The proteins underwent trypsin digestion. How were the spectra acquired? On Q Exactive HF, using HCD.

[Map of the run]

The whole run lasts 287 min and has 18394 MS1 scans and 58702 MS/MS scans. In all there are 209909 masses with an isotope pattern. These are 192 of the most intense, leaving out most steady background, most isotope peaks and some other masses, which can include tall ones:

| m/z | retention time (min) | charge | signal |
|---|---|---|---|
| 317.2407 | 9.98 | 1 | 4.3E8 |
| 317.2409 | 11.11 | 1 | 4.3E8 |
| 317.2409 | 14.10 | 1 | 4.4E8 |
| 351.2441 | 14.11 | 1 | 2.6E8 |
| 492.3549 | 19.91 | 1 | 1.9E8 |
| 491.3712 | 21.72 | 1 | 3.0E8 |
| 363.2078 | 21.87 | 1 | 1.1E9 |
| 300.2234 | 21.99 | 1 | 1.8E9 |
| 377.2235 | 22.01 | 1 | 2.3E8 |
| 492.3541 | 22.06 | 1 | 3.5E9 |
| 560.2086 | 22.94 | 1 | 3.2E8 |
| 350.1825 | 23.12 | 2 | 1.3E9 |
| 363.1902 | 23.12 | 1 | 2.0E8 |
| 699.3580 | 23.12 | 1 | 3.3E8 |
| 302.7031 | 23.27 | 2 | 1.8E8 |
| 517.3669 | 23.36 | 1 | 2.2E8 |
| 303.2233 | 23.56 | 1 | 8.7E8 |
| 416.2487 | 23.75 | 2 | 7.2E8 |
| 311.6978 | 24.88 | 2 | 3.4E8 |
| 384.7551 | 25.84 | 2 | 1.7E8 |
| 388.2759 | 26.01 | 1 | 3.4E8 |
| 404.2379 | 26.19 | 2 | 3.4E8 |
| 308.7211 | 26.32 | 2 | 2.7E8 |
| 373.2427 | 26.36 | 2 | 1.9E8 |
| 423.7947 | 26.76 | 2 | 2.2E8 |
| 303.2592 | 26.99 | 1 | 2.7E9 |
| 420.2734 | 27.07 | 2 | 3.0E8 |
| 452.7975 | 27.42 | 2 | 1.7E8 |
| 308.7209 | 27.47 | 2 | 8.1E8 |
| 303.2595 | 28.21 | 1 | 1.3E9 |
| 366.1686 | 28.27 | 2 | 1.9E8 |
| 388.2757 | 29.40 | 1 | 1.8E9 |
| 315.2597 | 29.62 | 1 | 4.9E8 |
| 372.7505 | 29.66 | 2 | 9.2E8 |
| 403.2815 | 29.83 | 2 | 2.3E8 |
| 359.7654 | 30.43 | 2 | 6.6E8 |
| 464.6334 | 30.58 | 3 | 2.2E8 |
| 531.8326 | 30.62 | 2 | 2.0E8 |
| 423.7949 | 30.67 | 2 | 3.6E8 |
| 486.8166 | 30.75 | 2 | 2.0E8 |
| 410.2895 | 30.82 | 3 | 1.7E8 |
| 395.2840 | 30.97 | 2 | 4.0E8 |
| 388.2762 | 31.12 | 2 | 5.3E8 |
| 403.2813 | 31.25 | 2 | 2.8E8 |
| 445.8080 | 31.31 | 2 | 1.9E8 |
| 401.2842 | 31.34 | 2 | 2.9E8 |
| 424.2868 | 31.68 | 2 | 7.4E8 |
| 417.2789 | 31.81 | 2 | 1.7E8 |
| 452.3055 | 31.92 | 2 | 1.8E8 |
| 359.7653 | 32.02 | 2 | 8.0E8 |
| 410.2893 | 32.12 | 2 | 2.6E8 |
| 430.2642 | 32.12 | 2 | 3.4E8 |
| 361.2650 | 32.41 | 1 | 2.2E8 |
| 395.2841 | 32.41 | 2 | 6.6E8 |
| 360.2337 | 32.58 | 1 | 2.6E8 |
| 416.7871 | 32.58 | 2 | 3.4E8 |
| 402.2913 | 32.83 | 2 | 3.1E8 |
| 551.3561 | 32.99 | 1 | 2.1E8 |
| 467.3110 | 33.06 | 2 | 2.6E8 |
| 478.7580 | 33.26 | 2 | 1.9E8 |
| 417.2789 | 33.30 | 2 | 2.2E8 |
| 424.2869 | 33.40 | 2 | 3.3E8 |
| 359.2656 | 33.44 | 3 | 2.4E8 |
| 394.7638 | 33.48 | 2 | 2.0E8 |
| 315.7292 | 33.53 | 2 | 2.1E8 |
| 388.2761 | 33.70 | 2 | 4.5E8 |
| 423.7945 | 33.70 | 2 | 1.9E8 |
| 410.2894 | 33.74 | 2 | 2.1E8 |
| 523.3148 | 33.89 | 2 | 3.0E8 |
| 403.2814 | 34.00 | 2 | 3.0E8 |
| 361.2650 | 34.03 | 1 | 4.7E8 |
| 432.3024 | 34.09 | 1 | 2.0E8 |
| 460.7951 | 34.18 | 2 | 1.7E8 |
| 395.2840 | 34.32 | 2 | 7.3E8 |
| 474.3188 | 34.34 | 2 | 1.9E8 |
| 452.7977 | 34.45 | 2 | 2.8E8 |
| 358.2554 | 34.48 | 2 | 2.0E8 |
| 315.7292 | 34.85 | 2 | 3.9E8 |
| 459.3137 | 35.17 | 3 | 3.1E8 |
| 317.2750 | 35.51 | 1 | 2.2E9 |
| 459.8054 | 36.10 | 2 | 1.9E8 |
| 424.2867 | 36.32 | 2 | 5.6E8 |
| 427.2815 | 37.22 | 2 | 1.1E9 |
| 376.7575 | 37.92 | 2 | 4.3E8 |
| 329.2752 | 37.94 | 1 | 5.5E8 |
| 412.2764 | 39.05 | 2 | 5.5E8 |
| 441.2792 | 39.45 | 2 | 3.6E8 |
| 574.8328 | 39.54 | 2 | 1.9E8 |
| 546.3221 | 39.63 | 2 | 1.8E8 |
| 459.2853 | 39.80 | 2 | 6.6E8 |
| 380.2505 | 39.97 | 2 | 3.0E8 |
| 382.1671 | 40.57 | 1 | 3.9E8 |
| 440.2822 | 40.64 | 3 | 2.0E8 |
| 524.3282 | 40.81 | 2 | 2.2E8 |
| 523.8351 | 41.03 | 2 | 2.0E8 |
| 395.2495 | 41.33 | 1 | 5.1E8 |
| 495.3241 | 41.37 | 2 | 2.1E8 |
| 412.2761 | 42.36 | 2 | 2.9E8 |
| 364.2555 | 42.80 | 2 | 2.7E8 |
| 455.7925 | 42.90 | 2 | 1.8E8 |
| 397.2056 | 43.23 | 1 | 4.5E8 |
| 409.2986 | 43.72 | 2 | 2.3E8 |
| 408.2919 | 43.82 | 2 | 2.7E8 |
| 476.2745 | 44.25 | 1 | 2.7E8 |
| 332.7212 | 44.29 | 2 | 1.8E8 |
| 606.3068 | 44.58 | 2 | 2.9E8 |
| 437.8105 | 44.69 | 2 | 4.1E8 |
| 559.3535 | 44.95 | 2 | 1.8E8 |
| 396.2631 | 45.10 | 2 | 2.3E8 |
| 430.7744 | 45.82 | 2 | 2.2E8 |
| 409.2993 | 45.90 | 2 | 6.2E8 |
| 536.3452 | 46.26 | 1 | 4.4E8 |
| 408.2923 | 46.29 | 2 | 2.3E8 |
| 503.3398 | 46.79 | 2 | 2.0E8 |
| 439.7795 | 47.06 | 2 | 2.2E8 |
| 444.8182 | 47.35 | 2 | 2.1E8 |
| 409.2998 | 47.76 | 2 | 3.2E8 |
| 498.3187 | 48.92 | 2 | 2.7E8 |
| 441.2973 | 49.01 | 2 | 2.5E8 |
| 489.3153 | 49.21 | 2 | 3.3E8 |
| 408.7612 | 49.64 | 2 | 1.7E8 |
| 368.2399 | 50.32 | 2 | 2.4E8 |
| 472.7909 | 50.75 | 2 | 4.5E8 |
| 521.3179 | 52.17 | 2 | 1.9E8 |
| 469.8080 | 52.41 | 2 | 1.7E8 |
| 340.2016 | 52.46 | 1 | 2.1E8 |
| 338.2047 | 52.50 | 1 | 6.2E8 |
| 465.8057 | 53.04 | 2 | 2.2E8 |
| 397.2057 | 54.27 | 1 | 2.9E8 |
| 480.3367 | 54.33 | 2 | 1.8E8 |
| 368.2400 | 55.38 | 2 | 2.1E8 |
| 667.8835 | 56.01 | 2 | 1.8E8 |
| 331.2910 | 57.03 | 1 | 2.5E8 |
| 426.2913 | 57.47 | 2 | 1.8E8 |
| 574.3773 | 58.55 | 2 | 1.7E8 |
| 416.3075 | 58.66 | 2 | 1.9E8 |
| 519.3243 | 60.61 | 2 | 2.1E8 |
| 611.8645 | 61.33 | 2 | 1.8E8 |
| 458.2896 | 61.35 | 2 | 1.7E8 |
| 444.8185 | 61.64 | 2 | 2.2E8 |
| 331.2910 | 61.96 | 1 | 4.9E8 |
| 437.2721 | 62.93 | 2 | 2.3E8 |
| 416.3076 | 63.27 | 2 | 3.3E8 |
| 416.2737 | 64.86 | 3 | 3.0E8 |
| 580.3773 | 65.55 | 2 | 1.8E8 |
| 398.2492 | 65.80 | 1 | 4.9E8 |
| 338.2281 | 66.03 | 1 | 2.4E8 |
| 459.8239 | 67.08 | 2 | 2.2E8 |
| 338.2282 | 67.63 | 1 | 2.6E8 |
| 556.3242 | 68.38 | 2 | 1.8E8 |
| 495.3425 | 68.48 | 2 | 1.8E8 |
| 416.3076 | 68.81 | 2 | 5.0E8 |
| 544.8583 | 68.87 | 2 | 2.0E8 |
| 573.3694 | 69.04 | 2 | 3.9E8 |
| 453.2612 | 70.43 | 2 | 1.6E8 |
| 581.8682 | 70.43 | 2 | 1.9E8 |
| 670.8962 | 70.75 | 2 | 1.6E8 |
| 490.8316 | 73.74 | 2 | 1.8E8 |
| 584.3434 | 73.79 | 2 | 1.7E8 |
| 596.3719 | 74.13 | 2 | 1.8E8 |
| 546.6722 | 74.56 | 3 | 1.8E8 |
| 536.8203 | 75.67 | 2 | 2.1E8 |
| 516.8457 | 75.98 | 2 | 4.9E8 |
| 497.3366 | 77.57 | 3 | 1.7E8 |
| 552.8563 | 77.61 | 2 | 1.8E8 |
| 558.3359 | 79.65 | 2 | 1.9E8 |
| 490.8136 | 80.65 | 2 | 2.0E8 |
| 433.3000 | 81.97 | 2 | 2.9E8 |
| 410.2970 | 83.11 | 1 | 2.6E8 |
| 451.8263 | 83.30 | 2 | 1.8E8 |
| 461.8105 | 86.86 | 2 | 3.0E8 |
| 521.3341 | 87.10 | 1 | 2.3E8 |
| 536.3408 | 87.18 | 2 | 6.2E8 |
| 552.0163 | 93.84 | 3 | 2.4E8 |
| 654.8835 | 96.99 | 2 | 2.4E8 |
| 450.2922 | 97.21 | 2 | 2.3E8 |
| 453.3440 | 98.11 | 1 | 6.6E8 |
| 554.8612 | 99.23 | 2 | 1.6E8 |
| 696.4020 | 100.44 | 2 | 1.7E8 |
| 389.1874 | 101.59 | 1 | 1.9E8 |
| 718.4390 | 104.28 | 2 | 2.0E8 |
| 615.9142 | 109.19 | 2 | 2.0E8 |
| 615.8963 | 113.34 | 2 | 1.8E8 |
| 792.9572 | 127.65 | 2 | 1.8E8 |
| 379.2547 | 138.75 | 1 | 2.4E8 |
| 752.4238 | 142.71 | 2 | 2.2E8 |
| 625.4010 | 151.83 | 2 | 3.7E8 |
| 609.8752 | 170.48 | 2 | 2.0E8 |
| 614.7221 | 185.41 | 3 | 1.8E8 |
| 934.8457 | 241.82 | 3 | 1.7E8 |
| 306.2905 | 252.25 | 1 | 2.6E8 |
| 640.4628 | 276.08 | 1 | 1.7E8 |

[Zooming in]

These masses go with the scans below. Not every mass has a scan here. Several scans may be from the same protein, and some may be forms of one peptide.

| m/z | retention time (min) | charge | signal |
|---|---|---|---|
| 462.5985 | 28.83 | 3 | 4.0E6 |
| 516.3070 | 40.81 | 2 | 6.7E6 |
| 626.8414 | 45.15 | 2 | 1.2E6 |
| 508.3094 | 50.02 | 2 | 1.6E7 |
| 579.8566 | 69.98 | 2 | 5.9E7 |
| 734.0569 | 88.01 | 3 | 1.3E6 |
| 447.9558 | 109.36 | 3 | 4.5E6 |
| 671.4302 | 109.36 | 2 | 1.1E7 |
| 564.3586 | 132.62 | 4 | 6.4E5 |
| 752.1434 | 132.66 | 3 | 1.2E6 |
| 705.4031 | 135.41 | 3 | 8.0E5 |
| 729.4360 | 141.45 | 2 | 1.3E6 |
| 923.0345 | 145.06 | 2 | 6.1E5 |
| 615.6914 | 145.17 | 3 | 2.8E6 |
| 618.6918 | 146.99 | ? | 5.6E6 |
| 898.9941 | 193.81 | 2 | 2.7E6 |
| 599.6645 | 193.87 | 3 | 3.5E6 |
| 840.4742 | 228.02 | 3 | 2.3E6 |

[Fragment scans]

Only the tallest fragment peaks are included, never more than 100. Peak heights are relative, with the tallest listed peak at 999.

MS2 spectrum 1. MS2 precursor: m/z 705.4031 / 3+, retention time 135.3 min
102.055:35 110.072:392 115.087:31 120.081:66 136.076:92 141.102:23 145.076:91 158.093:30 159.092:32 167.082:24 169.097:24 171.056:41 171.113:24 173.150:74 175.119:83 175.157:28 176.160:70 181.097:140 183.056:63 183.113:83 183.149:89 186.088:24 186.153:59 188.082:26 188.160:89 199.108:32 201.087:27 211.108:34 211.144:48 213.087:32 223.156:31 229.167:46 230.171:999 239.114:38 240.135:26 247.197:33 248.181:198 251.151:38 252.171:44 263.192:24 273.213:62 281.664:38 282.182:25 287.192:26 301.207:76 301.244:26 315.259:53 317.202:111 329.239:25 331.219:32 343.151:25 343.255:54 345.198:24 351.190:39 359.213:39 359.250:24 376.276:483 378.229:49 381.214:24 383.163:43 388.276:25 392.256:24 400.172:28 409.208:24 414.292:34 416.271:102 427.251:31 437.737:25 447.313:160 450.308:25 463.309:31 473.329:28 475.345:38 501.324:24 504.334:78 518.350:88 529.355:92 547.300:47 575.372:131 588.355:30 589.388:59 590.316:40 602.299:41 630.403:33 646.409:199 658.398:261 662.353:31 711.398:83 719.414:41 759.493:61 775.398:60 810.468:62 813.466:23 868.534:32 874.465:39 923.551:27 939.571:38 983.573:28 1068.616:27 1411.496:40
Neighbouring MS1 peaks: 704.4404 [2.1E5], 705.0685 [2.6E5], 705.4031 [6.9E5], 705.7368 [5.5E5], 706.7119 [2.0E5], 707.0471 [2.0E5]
Likeliest peptide: (tmt)-M(ox)NVGQVLETHLGAAAK(tmt) at M+1 (confidence 99%)
Peak identities: 230.171 (cleaved tag); 376.276 (y1); 110.072 (imm(H)); 646.409 (y5); 447.313 (y2); 518.350 (y3); 711.398 (b5-CH4SO); 810.468 (b6-CH4SO); 759.493 (y6); 775.398 (b5); 589.388 (y4); 590.316 (b3); 874.465 (b6); 102.055 (imm(E)); 427.251 (b2-CH4SO); 923.551 (b7-CH4SO); 359.250 (y1-NH3); 501.324 (y3-NH3)

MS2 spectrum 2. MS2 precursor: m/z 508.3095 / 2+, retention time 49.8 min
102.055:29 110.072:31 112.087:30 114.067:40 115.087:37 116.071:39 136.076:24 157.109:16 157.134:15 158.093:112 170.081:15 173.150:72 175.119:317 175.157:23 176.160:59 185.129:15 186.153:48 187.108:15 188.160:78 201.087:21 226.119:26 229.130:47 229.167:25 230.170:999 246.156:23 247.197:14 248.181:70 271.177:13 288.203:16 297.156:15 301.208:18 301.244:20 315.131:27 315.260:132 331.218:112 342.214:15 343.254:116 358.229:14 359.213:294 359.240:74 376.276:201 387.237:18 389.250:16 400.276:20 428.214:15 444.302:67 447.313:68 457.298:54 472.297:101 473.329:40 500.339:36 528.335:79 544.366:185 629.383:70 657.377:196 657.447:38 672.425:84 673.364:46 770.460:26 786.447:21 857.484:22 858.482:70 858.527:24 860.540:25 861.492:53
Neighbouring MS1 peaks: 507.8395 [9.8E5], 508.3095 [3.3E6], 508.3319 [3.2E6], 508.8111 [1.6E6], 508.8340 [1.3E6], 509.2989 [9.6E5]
Likeliest peptide: (tmt)-LGGAEIAR (confidence 99%)
Peak identities: 230.170 (cleaved tag); 175.119 (y1); 657.377 (b5); 315.260 (a1); 343.254 (b1); 158.093 (y1-NH3); 528.335 (b4); 359.240 (y3); 629.383 (a5); 457.298 (b3); 229.130 (y2-NH3); 673.364 (y7); 500.339 (a4); 112.087 (imm(R-NH3)); 102.055 (imm(E)); 315.131 (internal GGAE); 770.460 (b6); 246.156 (y2); 400.276 (b2); 157.109 (y1-H2O); 342.214 (y3-NH3)

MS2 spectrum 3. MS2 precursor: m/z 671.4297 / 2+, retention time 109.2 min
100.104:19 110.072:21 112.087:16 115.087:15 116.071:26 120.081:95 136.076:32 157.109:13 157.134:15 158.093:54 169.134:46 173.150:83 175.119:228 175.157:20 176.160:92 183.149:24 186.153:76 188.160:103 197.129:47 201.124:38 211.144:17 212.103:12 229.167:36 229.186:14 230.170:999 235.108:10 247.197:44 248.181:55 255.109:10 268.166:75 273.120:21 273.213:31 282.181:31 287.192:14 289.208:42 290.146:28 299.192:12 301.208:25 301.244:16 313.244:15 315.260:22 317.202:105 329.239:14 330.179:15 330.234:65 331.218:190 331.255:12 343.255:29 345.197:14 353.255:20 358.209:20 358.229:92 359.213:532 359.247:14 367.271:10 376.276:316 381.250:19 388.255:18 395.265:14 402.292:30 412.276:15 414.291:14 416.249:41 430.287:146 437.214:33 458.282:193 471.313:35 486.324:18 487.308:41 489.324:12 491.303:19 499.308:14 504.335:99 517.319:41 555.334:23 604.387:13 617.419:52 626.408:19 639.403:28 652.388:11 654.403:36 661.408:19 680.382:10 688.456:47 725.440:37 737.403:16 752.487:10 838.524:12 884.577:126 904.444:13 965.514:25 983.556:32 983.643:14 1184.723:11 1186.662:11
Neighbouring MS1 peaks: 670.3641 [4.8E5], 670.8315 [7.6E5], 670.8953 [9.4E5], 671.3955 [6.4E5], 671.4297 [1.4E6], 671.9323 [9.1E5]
Likeliest peptide: (tmt)-EVPVAIQK(tmt) (confidence 99%)
Peak identities: 230.170 (cleaved tag); 359.213 (b1); 376.276 (y1); 458.282 (b2); 331.218 (a1); 430.287 (a2); 884.577 (y6); 504.335 (y2); 268.166 (internal PVA); 617.419 (y3); 688.456 (y4); 487.308 (y2-NH3); 725.440 (b5); 654.403 (b4); 555.334 (b3); 626.408 (a4); 381.250 (internal PVAI); 486.324 (y2-H2O); 983.643 (y7); 359.247 (y1-NH3); 838.524 (b6)

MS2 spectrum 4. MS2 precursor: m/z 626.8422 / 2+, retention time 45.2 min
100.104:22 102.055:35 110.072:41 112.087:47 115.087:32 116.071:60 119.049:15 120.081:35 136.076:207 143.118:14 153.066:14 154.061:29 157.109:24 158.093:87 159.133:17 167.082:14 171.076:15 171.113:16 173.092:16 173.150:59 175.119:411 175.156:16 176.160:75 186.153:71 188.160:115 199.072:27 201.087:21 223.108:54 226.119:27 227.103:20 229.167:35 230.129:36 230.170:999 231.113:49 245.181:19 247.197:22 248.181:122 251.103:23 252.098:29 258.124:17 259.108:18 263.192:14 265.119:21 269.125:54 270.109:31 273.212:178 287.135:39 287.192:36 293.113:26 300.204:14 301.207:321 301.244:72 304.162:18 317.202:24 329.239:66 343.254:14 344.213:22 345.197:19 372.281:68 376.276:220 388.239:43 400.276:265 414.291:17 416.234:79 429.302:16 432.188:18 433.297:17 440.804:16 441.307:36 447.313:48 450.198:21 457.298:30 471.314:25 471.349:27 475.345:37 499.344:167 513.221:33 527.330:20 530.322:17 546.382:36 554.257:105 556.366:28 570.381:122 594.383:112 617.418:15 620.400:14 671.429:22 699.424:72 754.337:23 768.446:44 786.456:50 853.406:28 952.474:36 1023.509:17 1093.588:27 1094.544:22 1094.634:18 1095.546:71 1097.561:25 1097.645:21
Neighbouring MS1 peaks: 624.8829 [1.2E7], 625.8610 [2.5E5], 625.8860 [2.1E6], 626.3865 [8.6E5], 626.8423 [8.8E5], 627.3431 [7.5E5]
Likeliest peptide: (tmt)-AVVAESYER (confidence 99%)
Peak identities: 230.170 (cleaved tag); 175.119 (y1); 301.207 (b1); 400.276 (b2); 136.076 (imm(Y)); 273.212 (a1); 499.344 (b3); 570.381 (b4); 554.257 (y4); 158.093 (y1-NH3); 699.424 (b5); 372.281 (a2); 786.456 (b6); 112.087 (imm(R-NH3)); 768.446 (b6-H2O); 287.135 (y2-NH3); 952.474 (y8); 102.055 (imm(E)); 853.406 (y7); 471.349 (a3); 157.109 (y1-H2O); 754.337 (y6); 671.429 (a5); 450.198 (y3-NH3); 304.162 (y2)

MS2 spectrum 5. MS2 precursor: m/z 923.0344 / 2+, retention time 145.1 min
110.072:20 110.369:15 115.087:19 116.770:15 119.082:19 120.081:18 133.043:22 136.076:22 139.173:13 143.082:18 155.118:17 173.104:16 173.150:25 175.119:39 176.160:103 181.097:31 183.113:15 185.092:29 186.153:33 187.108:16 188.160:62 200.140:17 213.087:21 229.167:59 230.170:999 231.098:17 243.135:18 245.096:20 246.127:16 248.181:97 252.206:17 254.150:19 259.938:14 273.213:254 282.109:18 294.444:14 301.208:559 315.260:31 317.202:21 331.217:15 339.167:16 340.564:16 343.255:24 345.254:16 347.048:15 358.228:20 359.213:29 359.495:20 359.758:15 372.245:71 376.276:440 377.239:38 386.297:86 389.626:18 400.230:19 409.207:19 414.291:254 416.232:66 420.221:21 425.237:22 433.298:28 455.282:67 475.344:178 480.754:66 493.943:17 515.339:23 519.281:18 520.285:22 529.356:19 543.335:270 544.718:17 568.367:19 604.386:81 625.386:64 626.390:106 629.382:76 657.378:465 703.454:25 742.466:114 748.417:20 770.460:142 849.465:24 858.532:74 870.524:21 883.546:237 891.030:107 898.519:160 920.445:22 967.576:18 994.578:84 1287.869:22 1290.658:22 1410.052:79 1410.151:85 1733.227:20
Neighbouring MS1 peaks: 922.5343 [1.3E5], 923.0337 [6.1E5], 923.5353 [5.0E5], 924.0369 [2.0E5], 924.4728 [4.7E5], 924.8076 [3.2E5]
Likeliest peptide: (tmt)-ALENIQPM(ox)VEVK(tmt) (confidence 99%)
Peak identities: 230.170 (cleaved tag); 301.208 (b1); 657.378 (b4); 376.276 (y1); 543.335 (b3); 273.213 (a1); 414.291 (b2); 883.546 (y6-CH4SO); 475.344 (y2); 898.519 (b6); 770.460 (b5); 742.466 (a5); 891.030 (prec-CH4SO++); 386.297 (a2); 604.386 (y3); 629.382 (a4); 703.454 (y4); 515.339 (a3); 870.524 (a6); 245.096 (internal PM(ox)); 243.135 (internal LE)

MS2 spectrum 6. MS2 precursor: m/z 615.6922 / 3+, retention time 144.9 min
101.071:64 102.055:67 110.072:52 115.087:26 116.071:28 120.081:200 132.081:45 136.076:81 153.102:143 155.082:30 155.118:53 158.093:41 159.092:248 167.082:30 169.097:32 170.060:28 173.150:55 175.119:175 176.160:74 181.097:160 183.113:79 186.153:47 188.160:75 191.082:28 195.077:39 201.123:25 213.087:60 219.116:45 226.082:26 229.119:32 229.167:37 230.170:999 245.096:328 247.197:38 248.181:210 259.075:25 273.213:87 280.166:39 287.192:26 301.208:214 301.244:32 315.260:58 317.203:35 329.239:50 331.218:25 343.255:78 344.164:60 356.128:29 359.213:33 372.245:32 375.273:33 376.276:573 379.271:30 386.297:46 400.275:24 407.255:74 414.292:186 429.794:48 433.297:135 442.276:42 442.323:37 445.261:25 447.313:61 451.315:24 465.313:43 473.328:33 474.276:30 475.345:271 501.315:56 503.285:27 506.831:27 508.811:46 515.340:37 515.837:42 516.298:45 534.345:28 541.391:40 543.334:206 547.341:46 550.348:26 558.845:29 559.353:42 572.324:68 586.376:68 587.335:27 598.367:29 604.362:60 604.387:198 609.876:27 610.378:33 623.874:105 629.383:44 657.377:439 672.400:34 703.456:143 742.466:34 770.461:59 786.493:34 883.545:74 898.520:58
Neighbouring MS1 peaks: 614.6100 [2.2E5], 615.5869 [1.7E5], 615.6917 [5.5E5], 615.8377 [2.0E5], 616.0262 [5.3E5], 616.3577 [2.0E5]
The same neutral mass as scan 5, in a different charge state and at about the same time. The peaks in common include scan 5's b3, b4, b5, b6, y1, y2, y3 and y4.
Likeliest peptide: (tmt)-ALENIQPM(ox)VEVK(tmt) (confidence 99%)
Peak identities: 230.170 (cleaved tag); 376.276 (y1); 657.377 (b4); 475.345 (y2); 301.208 (b1); 543.334 (b3); 604.387 (y3); 414.292 (b2); 703.456 (y4); 273.213 (a1); 883.545 (y6-CH4SO); 586.376 (y3-H2O); 102.055 (imm(E)); 101.071 (imm(Q)); 344.164 (internal PM(ox)V); 770.461 (b5); 898.520 (b6); 386.297 (a2); 629.383 (a4); 442.276 (y6-CH4SO++); 515.340 (a3); 742.466 (a5); 786.493 (y5-CH4SO); 474.276 (y6++)

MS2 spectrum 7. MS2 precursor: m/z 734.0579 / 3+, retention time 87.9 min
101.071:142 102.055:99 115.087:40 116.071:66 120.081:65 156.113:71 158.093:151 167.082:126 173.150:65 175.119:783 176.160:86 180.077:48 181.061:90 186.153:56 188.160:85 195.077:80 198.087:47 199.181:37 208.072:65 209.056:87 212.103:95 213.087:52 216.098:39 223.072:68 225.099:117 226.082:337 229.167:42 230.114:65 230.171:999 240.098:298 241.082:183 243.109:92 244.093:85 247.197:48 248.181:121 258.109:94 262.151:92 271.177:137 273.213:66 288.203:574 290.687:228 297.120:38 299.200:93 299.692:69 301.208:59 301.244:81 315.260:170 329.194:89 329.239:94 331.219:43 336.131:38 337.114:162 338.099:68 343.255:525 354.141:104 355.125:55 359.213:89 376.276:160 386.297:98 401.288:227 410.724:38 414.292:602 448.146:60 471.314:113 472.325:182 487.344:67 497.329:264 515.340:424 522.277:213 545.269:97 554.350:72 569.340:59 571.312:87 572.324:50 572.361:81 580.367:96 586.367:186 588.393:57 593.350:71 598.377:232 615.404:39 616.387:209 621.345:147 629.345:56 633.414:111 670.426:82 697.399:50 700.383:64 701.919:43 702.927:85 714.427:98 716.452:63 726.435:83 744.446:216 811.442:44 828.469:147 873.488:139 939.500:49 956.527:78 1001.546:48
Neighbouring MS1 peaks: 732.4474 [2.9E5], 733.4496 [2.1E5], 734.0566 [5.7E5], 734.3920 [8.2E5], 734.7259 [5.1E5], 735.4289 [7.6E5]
Likeliest peptide: (tmt)-LATTQEQNEQNQNAILR (confidence 99%)
Peak identities: 230.171 (cleaved tag); 175.119 (y1); 414.292 (b2); 288.203 (y2); 343.255 (b1); 515.340 (b3); 226.082 (internal NE-H2O); 240.098 (internal QE-H2O); 497.329 (b3-H2O); 598.377 (b4-H2O); 401.288 (y3); 744.446 (b5); 616.387 (b4); 586.367 (y5); 472.325 (y4); 315.260 (a1); 158.093 (y1-NH3); 828.469 (y7); 101.071 (imm(Q)); 873.488 (b6); 271.177 (y2-NH3); 102.055 (imm(E)); 714.427 (y6); 386.297 (a2); 212.103 (internal TQ-H2O); 258.109 (internal QE); 243.109 (internal QN); 244.093 (internal NE); 726.435 (b5-H2O); 956.527 (y8); 487.344 (a3); 230.114 (internal TQ); 716.452 (a5); 569.340 (y5-NH3); 588.393 (a4); 697.399 (y6-NH3); 939.500 (y8-NH3); 1001.546 (b7); 811.442 (y7-NH3); 216.098 (internal NE-CO)

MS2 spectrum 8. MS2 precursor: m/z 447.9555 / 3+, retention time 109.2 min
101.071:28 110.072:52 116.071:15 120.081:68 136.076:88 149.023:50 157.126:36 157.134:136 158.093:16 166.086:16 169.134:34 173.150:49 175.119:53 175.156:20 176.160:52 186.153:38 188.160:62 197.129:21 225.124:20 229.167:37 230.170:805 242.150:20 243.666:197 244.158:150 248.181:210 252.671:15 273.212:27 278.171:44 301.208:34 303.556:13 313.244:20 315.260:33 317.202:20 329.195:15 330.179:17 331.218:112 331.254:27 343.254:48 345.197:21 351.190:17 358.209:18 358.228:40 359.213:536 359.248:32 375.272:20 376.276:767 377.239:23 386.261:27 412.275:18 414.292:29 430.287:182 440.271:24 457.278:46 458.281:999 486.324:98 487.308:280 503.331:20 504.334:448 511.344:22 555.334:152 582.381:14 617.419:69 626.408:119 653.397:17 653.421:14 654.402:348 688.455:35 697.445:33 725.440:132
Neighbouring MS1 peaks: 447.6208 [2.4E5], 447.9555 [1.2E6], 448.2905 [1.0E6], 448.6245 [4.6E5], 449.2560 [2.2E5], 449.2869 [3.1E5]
Same neutral mass as scan 3, in a different charge state and at about the same time. The peaks in common include that scan's b2, b3, b4, b5, y1, y2, y3 and y4.
Likeliest peptide: (tmt)-EVPVAIQK(tmt) (confidence 99%)
Peak identities: 458.281 (b2); 230.170 (cleaved tag); 376.276 (y1); 359.213 (b1); 504.334 (y2); 654.402 (b4); 487.308 (y2-NH3); 430.287 (a2); 555.334 (b3); 244.158 (y2-NH3++); 725.440 (b5); 626.408 (a4); 331.218 (a1); 486.324 (y2-H2O); 617.419 (y3); 688.455 (y4); 169.134 (internal VP-CO); 697.445 (a5); 359.248 (y1-NH3); 101.071 (imm(Q)); 440.271 (b2-H2O); 197.129 (internal VP); 242.150 (internal IQ); 252.671 (y2++)

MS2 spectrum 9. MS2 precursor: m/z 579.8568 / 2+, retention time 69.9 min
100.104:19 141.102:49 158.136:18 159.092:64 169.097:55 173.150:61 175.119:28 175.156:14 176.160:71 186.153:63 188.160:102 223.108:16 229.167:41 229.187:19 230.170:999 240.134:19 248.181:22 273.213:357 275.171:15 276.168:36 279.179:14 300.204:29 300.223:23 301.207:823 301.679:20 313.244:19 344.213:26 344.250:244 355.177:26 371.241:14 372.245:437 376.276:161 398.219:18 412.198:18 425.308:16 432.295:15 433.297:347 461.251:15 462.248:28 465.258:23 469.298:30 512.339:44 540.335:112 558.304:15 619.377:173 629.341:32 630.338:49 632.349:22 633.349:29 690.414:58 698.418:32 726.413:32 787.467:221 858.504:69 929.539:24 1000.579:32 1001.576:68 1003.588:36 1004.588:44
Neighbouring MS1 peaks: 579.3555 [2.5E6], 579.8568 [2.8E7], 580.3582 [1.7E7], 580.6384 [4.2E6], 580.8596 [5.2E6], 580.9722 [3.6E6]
Likeliest peptide: (tmt)-AAPAWGK(tmt) (confidence 99%)
Peak identities: 230.170 (cleaved tag); 301.207 (b1); 372.245 (b2); 273.213 (a1); 433.297 (y2); 344.250 (a2); 787.467 (y5); 619.377 (y3); 376.276 (y1); 540.335 (b4); 858.504 (y6); 159.092 (imm(W)); 690.414 (y4); 169.097 (internal AP); 141.102 (internal AP-CO); 512.339 (a4); 726.413 (b5); 698.418 (a5); 469.298 (b3); 355.177 (internal PAW); 240.134 (internal APA); 412.198 (internal PAWG)

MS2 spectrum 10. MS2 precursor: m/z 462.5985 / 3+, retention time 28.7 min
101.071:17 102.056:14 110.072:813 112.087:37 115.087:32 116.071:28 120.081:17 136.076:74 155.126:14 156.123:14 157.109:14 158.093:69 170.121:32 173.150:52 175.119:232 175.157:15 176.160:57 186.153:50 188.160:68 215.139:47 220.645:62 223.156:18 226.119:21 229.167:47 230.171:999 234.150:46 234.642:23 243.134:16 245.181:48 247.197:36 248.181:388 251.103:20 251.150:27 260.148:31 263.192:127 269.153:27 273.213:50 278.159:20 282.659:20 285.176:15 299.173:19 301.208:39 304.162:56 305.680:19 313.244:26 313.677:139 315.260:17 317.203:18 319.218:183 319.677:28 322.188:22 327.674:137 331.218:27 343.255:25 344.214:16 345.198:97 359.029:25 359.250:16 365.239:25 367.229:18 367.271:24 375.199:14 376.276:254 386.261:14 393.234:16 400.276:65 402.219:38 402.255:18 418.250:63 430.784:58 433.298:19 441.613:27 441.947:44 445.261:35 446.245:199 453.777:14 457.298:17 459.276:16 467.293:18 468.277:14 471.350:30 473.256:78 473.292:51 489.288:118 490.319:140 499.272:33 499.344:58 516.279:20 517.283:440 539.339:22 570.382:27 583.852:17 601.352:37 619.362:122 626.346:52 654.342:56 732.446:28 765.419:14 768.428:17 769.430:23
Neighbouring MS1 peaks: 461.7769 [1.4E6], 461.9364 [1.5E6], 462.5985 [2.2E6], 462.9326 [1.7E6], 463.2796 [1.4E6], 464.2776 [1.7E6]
Likeliest peptide: (tmt)-DTAHLENK(tmt) (confidence 95%)
Peak identities: 230.171 (cleaved tag); 110.072 (imm(H)); 517.283 (b3); 376.276 (y1); 446.245 (b2); 490.319 (y2); 327.674 (b4++); 619.362 (y3); 489.288 (a3); 345.198 (b1); 418.250 (a2); 654.342 (b4); 626.346 (a4); 473.292 (y2-NH3); 601.352 (y3-H2O); 499.272 (b3-H2O); 732.446 (y4); 322.188 (internal AHL); 317.203 (a1); 359.250 (y1-NH3); 102.056 (imm(E))

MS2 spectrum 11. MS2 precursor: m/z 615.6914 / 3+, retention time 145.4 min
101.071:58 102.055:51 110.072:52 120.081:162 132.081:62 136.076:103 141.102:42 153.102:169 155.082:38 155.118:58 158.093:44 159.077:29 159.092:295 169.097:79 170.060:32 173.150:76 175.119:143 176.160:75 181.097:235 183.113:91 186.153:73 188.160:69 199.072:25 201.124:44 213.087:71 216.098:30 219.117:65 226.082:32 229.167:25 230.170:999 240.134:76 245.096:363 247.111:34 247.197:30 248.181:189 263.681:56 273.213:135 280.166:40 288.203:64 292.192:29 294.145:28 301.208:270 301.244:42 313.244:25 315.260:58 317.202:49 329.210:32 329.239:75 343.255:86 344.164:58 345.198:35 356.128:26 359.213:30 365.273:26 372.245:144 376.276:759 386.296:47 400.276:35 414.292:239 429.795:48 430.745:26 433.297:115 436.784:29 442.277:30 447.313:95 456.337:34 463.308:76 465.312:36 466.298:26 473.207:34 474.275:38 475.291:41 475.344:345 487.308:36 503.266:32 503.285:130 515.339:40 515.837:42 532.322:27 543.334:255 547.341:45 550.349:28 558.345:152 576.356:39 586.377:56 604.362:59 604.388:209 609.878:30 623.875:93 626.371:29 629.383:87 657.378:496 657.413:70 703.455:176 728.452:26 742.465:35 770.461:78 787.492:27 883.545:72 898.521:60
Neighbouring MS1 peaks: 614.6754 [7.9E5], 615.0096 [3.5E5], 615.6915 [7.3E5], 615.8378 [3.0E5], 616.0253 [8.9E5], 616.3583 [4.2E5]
The same neutral mass as scan 5, at another charge and at about the same time. The peaks in common include that scan's b3, b4, b5, b6, y1, y2, y3 and y4.
Likeliest peptide: (tmt)-ALENIQPM(ox)VEVK(tmt) (confidence 99%)
Peak identities: 230.170 (cleaved tag); 376.276 (y1); 657.378 (b4); 475.344 (y2); 301.208 (b1); 543.334 (b3); 414.292 (b2); 604.388 (y3); 703.455 (y4); 273.213 (a1); 629.383 (a4); 770.461 (b5); 883.545 (y6-CH4SO); 898.521 (b6); 101.071 (imm(Q)); 344.164 (internal PM(ox)V); 586.377 (y3-H2O); 102.055 (imm(E)); 386.296 (a2); 515.339 (a3); 474.275 (y6++); 742.465 (a5); 473.207 (internal PM(ox)VE); 442.277 (y6-CH4SO++)

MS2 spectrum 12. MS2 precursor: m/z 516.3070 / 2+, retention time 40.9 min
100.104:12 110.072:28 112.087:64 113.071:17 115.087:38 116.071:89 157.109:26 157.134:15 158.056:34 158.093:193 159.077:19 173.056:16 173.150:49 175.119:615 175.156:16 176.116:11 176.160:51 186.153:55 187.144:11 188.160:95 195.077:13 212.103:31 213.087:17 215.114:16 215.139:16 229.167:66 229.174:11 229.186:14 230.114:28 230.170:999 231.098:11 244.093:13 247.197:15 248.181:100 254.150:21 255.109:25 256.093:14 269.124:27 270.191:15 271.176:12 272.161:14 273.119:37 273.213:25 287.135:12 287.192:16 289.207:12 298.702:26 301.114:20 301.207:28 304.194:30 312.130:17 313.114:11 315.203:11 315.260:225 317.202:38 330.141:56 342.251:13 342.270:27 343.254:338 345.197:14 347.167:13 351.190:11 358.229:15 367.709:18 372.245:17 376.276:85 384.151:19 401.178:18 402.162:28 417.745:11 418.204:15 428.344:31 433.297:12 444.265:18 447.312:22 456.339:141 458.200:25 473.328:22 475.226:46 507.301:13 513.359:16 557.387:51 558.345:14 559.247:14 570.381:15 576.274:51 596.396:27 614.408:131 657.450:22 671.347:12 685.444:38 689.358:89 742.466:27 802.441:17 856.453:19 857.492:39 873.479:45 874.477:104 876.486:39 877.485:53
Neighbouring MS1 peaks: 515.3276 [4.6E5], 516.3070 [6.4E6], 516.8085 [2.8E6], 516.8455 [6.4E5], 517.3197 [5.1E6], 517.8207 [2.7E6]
Likeliest peptide: (tmt)-IITGAGDR (confidence 99%)
Peak identities: 230.170 (cleaved tag); 175.119 (y1); 343.254 (b1); 315.260 (a1); 158.093 (y1-NH3); 456.339 (b2); 614.408 (b4); 689.358 (y7); 112.087 (imm(R-NH3)); 330.141 (y3-NH3); 557.387 (b3); 576.274 (y6); 475.226 (y5); 857.492 (b7); 685.444 (b5); 273.119 (y2-NH3); 212.103 (internal TGA-H2O); 428.344 (a2); 230.114 (internal TGA); 742.466 (b6); 596.396 (b4-H2O); 157.109 (y1-H2O); 458.200 (y5-NH3); 657.450 (a5); 254.150 (internal ITG-H2O); 301.114 (internal GAGD); 159.077 (internal TG); 401.178 (y4-NH3); 215.139 (internal IT); 173.056 (internal GD); 418.204 (y4); 559.247 (y6-NH3); 272.161 (internal ITG); 244.093 (internal AGD); 507.301 (prec-H2O++); 347.167 (y3); 671.347 (y7-H2O); 287.135 (internal TGAG); 187.144 (internal IT-CO)

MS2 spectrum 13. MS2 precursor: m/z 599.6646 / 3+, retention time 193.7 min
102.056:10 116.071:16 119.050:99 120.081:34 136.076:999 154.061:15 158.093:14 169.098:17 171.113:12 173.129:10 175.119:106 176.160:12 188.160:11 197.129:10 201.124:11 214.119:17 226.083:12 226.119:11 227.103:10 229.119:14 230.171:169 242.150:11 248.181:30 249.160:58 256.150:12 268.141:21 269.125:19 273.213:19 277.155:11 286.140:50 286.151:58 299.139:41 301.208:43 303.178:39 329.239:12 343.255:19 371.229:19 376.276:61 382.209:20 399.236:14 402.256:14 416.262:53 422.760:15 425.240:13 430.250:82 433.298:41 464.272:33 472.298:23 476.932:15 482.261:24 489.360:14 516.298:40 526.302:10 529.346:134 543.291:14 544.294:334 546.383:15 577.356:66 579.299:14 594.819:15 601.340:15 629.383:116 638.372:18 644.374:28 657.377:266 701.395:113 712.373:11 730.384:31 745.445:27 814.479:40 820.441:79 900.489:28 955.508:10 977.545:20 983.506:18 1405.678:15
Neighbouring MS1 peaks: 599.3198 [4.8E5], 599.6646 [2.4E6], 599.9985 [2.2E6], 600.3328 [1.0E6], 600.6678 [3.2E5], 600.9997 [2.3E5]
Likeliest peptide: (tmt)-AENIYYIGDLIQR (confidence 99%)
Peak identities: 136.076 (imm(Y)); 544.294 (b3); 657.377 (b4); 230.171 (cleaved tag); 529.346 (y4); 629.383 (a4); 701.395 (y6); 175.119 (y1); 430.250 (b2); 820.441 (b5); 286.151 (y2-NH3); 249.160 (internal IY-CO); 416.262 (y3); 286.140 (internal IGD); 301.208 (b1); 516.298 (a3); 814.479 (y7); 303.178 (y2); 644.374 (y5); 977.545 (y8); 273.213 (a1); 983.506 (b6); 399.236 (y3-NH3); 402.256 (a2); 229.119 (internal DL); 158.093 (y1-NH3); 171.113 (internal IG); 277.155 (internal IY); 242.150 (internal IQ); 201.124 (internal DL-CO); 102.056 (imm(E)); 955.508 (a6)

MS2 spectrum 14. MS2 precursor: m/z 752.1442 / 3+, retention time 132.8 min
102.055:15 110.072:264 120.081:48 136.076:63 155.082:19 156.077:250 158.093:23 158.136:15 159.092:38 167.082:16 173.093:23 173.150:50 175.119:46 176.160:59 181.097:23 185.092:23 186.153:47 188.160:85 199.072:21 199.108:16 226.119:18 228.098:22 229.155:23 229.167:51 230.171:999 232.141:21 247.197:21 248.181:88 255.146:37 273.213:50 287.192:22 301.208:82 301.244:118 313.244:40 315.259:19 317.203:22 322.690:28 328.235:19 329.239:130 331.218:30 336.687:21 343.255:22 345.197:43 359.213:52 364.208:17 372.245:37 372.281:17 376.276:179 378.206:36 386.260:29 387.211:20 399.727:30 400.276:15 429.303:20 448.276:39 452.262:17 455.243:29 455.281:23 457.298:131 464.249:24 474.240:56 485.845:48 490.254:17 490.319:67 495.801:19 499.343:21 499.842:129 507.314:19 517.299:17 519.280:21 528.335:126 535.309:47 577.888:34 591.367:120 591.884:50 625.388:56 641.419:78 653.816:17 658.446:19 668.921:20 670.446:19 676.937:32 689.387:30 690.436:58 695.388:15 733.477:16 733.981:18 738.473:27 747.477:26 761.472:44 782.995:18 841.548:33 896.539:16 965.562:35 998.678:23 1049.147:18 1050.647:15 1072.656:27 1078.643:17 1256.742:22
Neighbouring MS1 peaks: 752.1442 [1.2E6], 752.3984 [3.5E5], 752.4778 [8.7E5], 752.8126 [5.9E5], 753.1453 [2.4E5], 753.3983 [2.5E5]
Likeliest peptide: (tmt)-VQAIK(tmt)PSPTLAVTNK(tmt) (confidence 99%)
Peak identities: 230.171 (cleaved tag); 376.276 (y1); 457.298 (b2); 329.239 (b1); 499.842 (b5++); 528.335 (b3); 591.367 (y3); 301.244 (a1); 641.419 (b4); 490.319 (y2); 690.436 (y4); 591.884 (b7++); 761.472 (y5); 738.473 (b10-H2O++); 1072.656 (y8); 747.477 (b10++); 998.678 (b5); 1256.742 (y10); 429.303 (a2); 670.446 (internal QAIK(tmt)); 782.995 (b11++)

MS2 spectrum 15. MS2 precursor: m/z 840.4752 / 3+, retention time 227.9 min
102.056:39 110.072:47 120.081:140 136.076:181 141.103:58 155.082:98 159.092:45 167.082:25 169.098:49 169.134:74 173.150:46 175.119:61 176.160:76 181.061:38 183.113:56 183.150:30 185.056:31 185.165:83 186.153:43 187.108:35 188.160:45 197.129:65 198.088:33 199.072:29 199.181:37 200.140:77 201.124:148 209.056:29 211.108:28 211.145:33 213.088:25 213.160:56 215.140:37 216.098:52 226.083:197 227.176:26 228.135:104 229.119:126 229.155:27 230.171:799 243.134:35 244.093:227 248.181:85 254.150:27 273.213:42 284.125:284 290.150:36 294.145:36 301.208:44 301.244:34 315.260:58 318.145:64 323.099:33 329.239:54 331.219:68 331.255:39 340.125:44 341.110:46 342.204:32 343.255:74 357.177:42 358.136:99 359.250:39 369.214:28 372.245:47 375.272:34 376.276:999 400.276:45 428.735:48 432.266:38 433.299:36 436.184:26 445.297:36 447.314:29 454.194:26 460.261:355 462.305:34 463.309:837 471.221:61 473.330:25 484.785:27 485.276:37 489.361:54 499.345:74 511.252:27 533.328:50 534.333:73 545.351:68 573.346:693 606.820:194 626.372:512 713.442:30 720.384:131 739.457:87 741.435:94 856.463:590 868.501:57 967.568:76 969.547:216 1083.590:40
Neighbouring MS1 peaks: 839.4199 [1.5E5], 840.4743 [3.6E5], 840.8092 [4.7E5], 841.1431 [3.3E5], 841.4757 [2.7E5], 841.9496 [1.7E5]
Likeliest peptide: (tmt)-TELPADINENLIVELYSK(tmt) (confidence 99%)
Peak identities: 376.276 (y1); 463.309 (y2); 230.171 (cleaved tag); 573.346 (b3); 856.463 (b6); 626.372 (y3); 460.261 (b2); 284.125 (internal PAD); 244.093 (internal NE); 969.547 (b7); 226.083 (internal NE-H2O); 136.076 (imm(Y)); 201.124 (internal DI-CO); 229.119 (internal DI); 228.135 (internal IN); 358.136 (internal NEN); 741.435 (b5); 739.457 (y4); 185.165 (internal IV-CO); 200.140 (internal IN-CO); 967.568 (y6); 545.351 (a3); 331.219 (b1); 471.221 (internal INEN); 141.103 (internal PA-CO); 868.501 (y5); 213.160 (internal IV); 216.098 (internal NE-CO); 169.098 (internal PA); 340.125 (internal NEN-H2O); 357.177 (internal INE); 1083.590 (b8); 359.250 (y1-NH3); 102.056 (imm(E)); 432.266 (a2); 199.181 (internal LI-CO); 215.140 (internal EL-CO); 445.297 (y2-H2O); 243.134 (internal EL); 211.145 (internal LP); 342.204 (internal IVE); 183.150 (internal LP-CO); 713.442 (a5); 511.252 (internal PADIN); 227.176 (internal LI)

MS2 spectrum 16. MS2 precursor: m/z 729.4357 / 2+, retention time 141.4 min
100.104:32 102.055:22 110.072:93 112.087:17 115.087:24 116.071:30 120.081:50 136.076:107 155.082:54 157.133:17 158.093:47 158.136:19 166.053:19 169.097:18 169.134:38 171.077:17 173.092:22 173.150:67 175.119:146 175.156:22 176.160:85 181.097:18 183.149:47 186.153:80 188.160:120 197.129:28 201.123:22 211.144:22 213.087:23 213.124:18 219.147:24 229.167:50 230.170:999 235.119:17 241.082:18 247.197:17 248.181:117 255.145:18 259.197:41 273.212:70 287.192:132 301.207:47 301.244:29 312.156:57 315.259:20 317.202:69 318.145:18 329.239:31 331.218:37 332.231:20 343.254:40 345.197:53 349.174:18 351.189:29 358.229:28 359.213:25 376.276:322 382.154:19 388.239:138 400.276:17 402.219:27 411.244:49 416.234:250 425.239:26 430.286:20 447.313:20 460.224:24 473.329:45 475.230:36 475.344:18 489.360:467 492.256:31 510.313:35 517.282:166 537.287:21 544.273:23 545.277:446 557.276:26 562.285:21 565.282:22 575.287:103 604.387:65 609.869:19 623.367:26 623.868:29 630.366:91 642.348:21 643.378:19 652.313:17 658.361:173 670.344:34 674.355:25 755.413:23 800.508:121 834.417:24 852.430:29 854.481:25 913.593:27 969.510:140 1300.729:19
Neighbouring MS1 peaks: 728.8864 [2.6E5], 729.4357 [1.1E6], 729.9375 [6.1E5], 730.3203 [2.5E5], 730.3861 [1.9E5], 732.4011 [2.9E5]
Likeliest peptide: (tmt)-GEELPVDLK(tmt) (confidence 99%)
Peak identities: 230.170 (cleaved tag); 489.360 (y2); 545.277 (b3); 376.276 (y1); 416.234 (b2); 658.361 (b4); 517.282 (a3); 969.510 (b7); 388.239 (a2); 287.192 (b1); 800.508 (y5); 630.366 (a4); 604.387 (y3); 312.156 (internal PVD); 259.197 (a1); 913.593 (y6); 425.239 (internal LPVD); 854.481 (b6); 755.413 (b5); 102.055 (imm(E))

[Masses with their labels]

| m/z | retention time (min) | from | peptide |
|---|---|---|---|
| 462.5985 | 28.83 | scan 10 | (tmt)-DTAHLENK(tmt) |
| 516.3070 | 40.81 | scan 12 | (tmt)-IITGAGDR |
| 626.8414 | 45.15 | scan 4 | (tmt)-AVVAESYER |
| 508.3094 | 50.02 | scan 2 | (tmt)-LGGAEIAR |
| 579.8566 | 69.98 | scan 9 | (tmt)-AAPAWGK(tmt) |
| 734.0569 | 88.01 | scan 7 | (tmt)-LATTQEQNEQNQNAILR |
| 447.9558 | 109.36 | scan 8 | (tmt)-EVPVAIQK(tmt) |
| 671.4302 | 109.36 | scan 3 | (tmt)-EVPVAIQK(tmt) |
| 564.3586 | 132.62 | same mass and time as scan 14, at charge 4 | (tmt)-VQAIK(tmt)PSPTLAVTNK(tmt) |
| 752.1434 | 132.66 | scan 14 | (tmt)-VQAIK(tmt)PSPTLAVTNK(tmt) |
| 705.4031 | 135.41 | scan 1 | (tmt)-M(ox)NVGQVLETHLGAAAK(tmt) at M+1 |
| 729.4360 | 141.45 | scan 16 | (tmt)-GEELPVDLK(tmt) |
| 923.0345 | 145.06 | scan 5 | (tmt)-ALENIQPM(ox)VEVK(tmt) |
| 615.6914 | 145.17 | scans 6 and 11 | (tmt)-ALENIQPM(ox)VEVK(tmt) |
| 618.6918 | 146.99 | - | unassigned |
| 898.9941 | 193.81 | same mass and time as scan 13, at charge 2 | (tmt)-AENIYYIGDLIQR |
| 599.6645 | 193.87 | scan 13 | (tmt)-AENIYYIGDLIQR |
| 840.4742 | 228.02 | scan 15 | (tmt)-TELPADINENLIVELYSK(tmt) |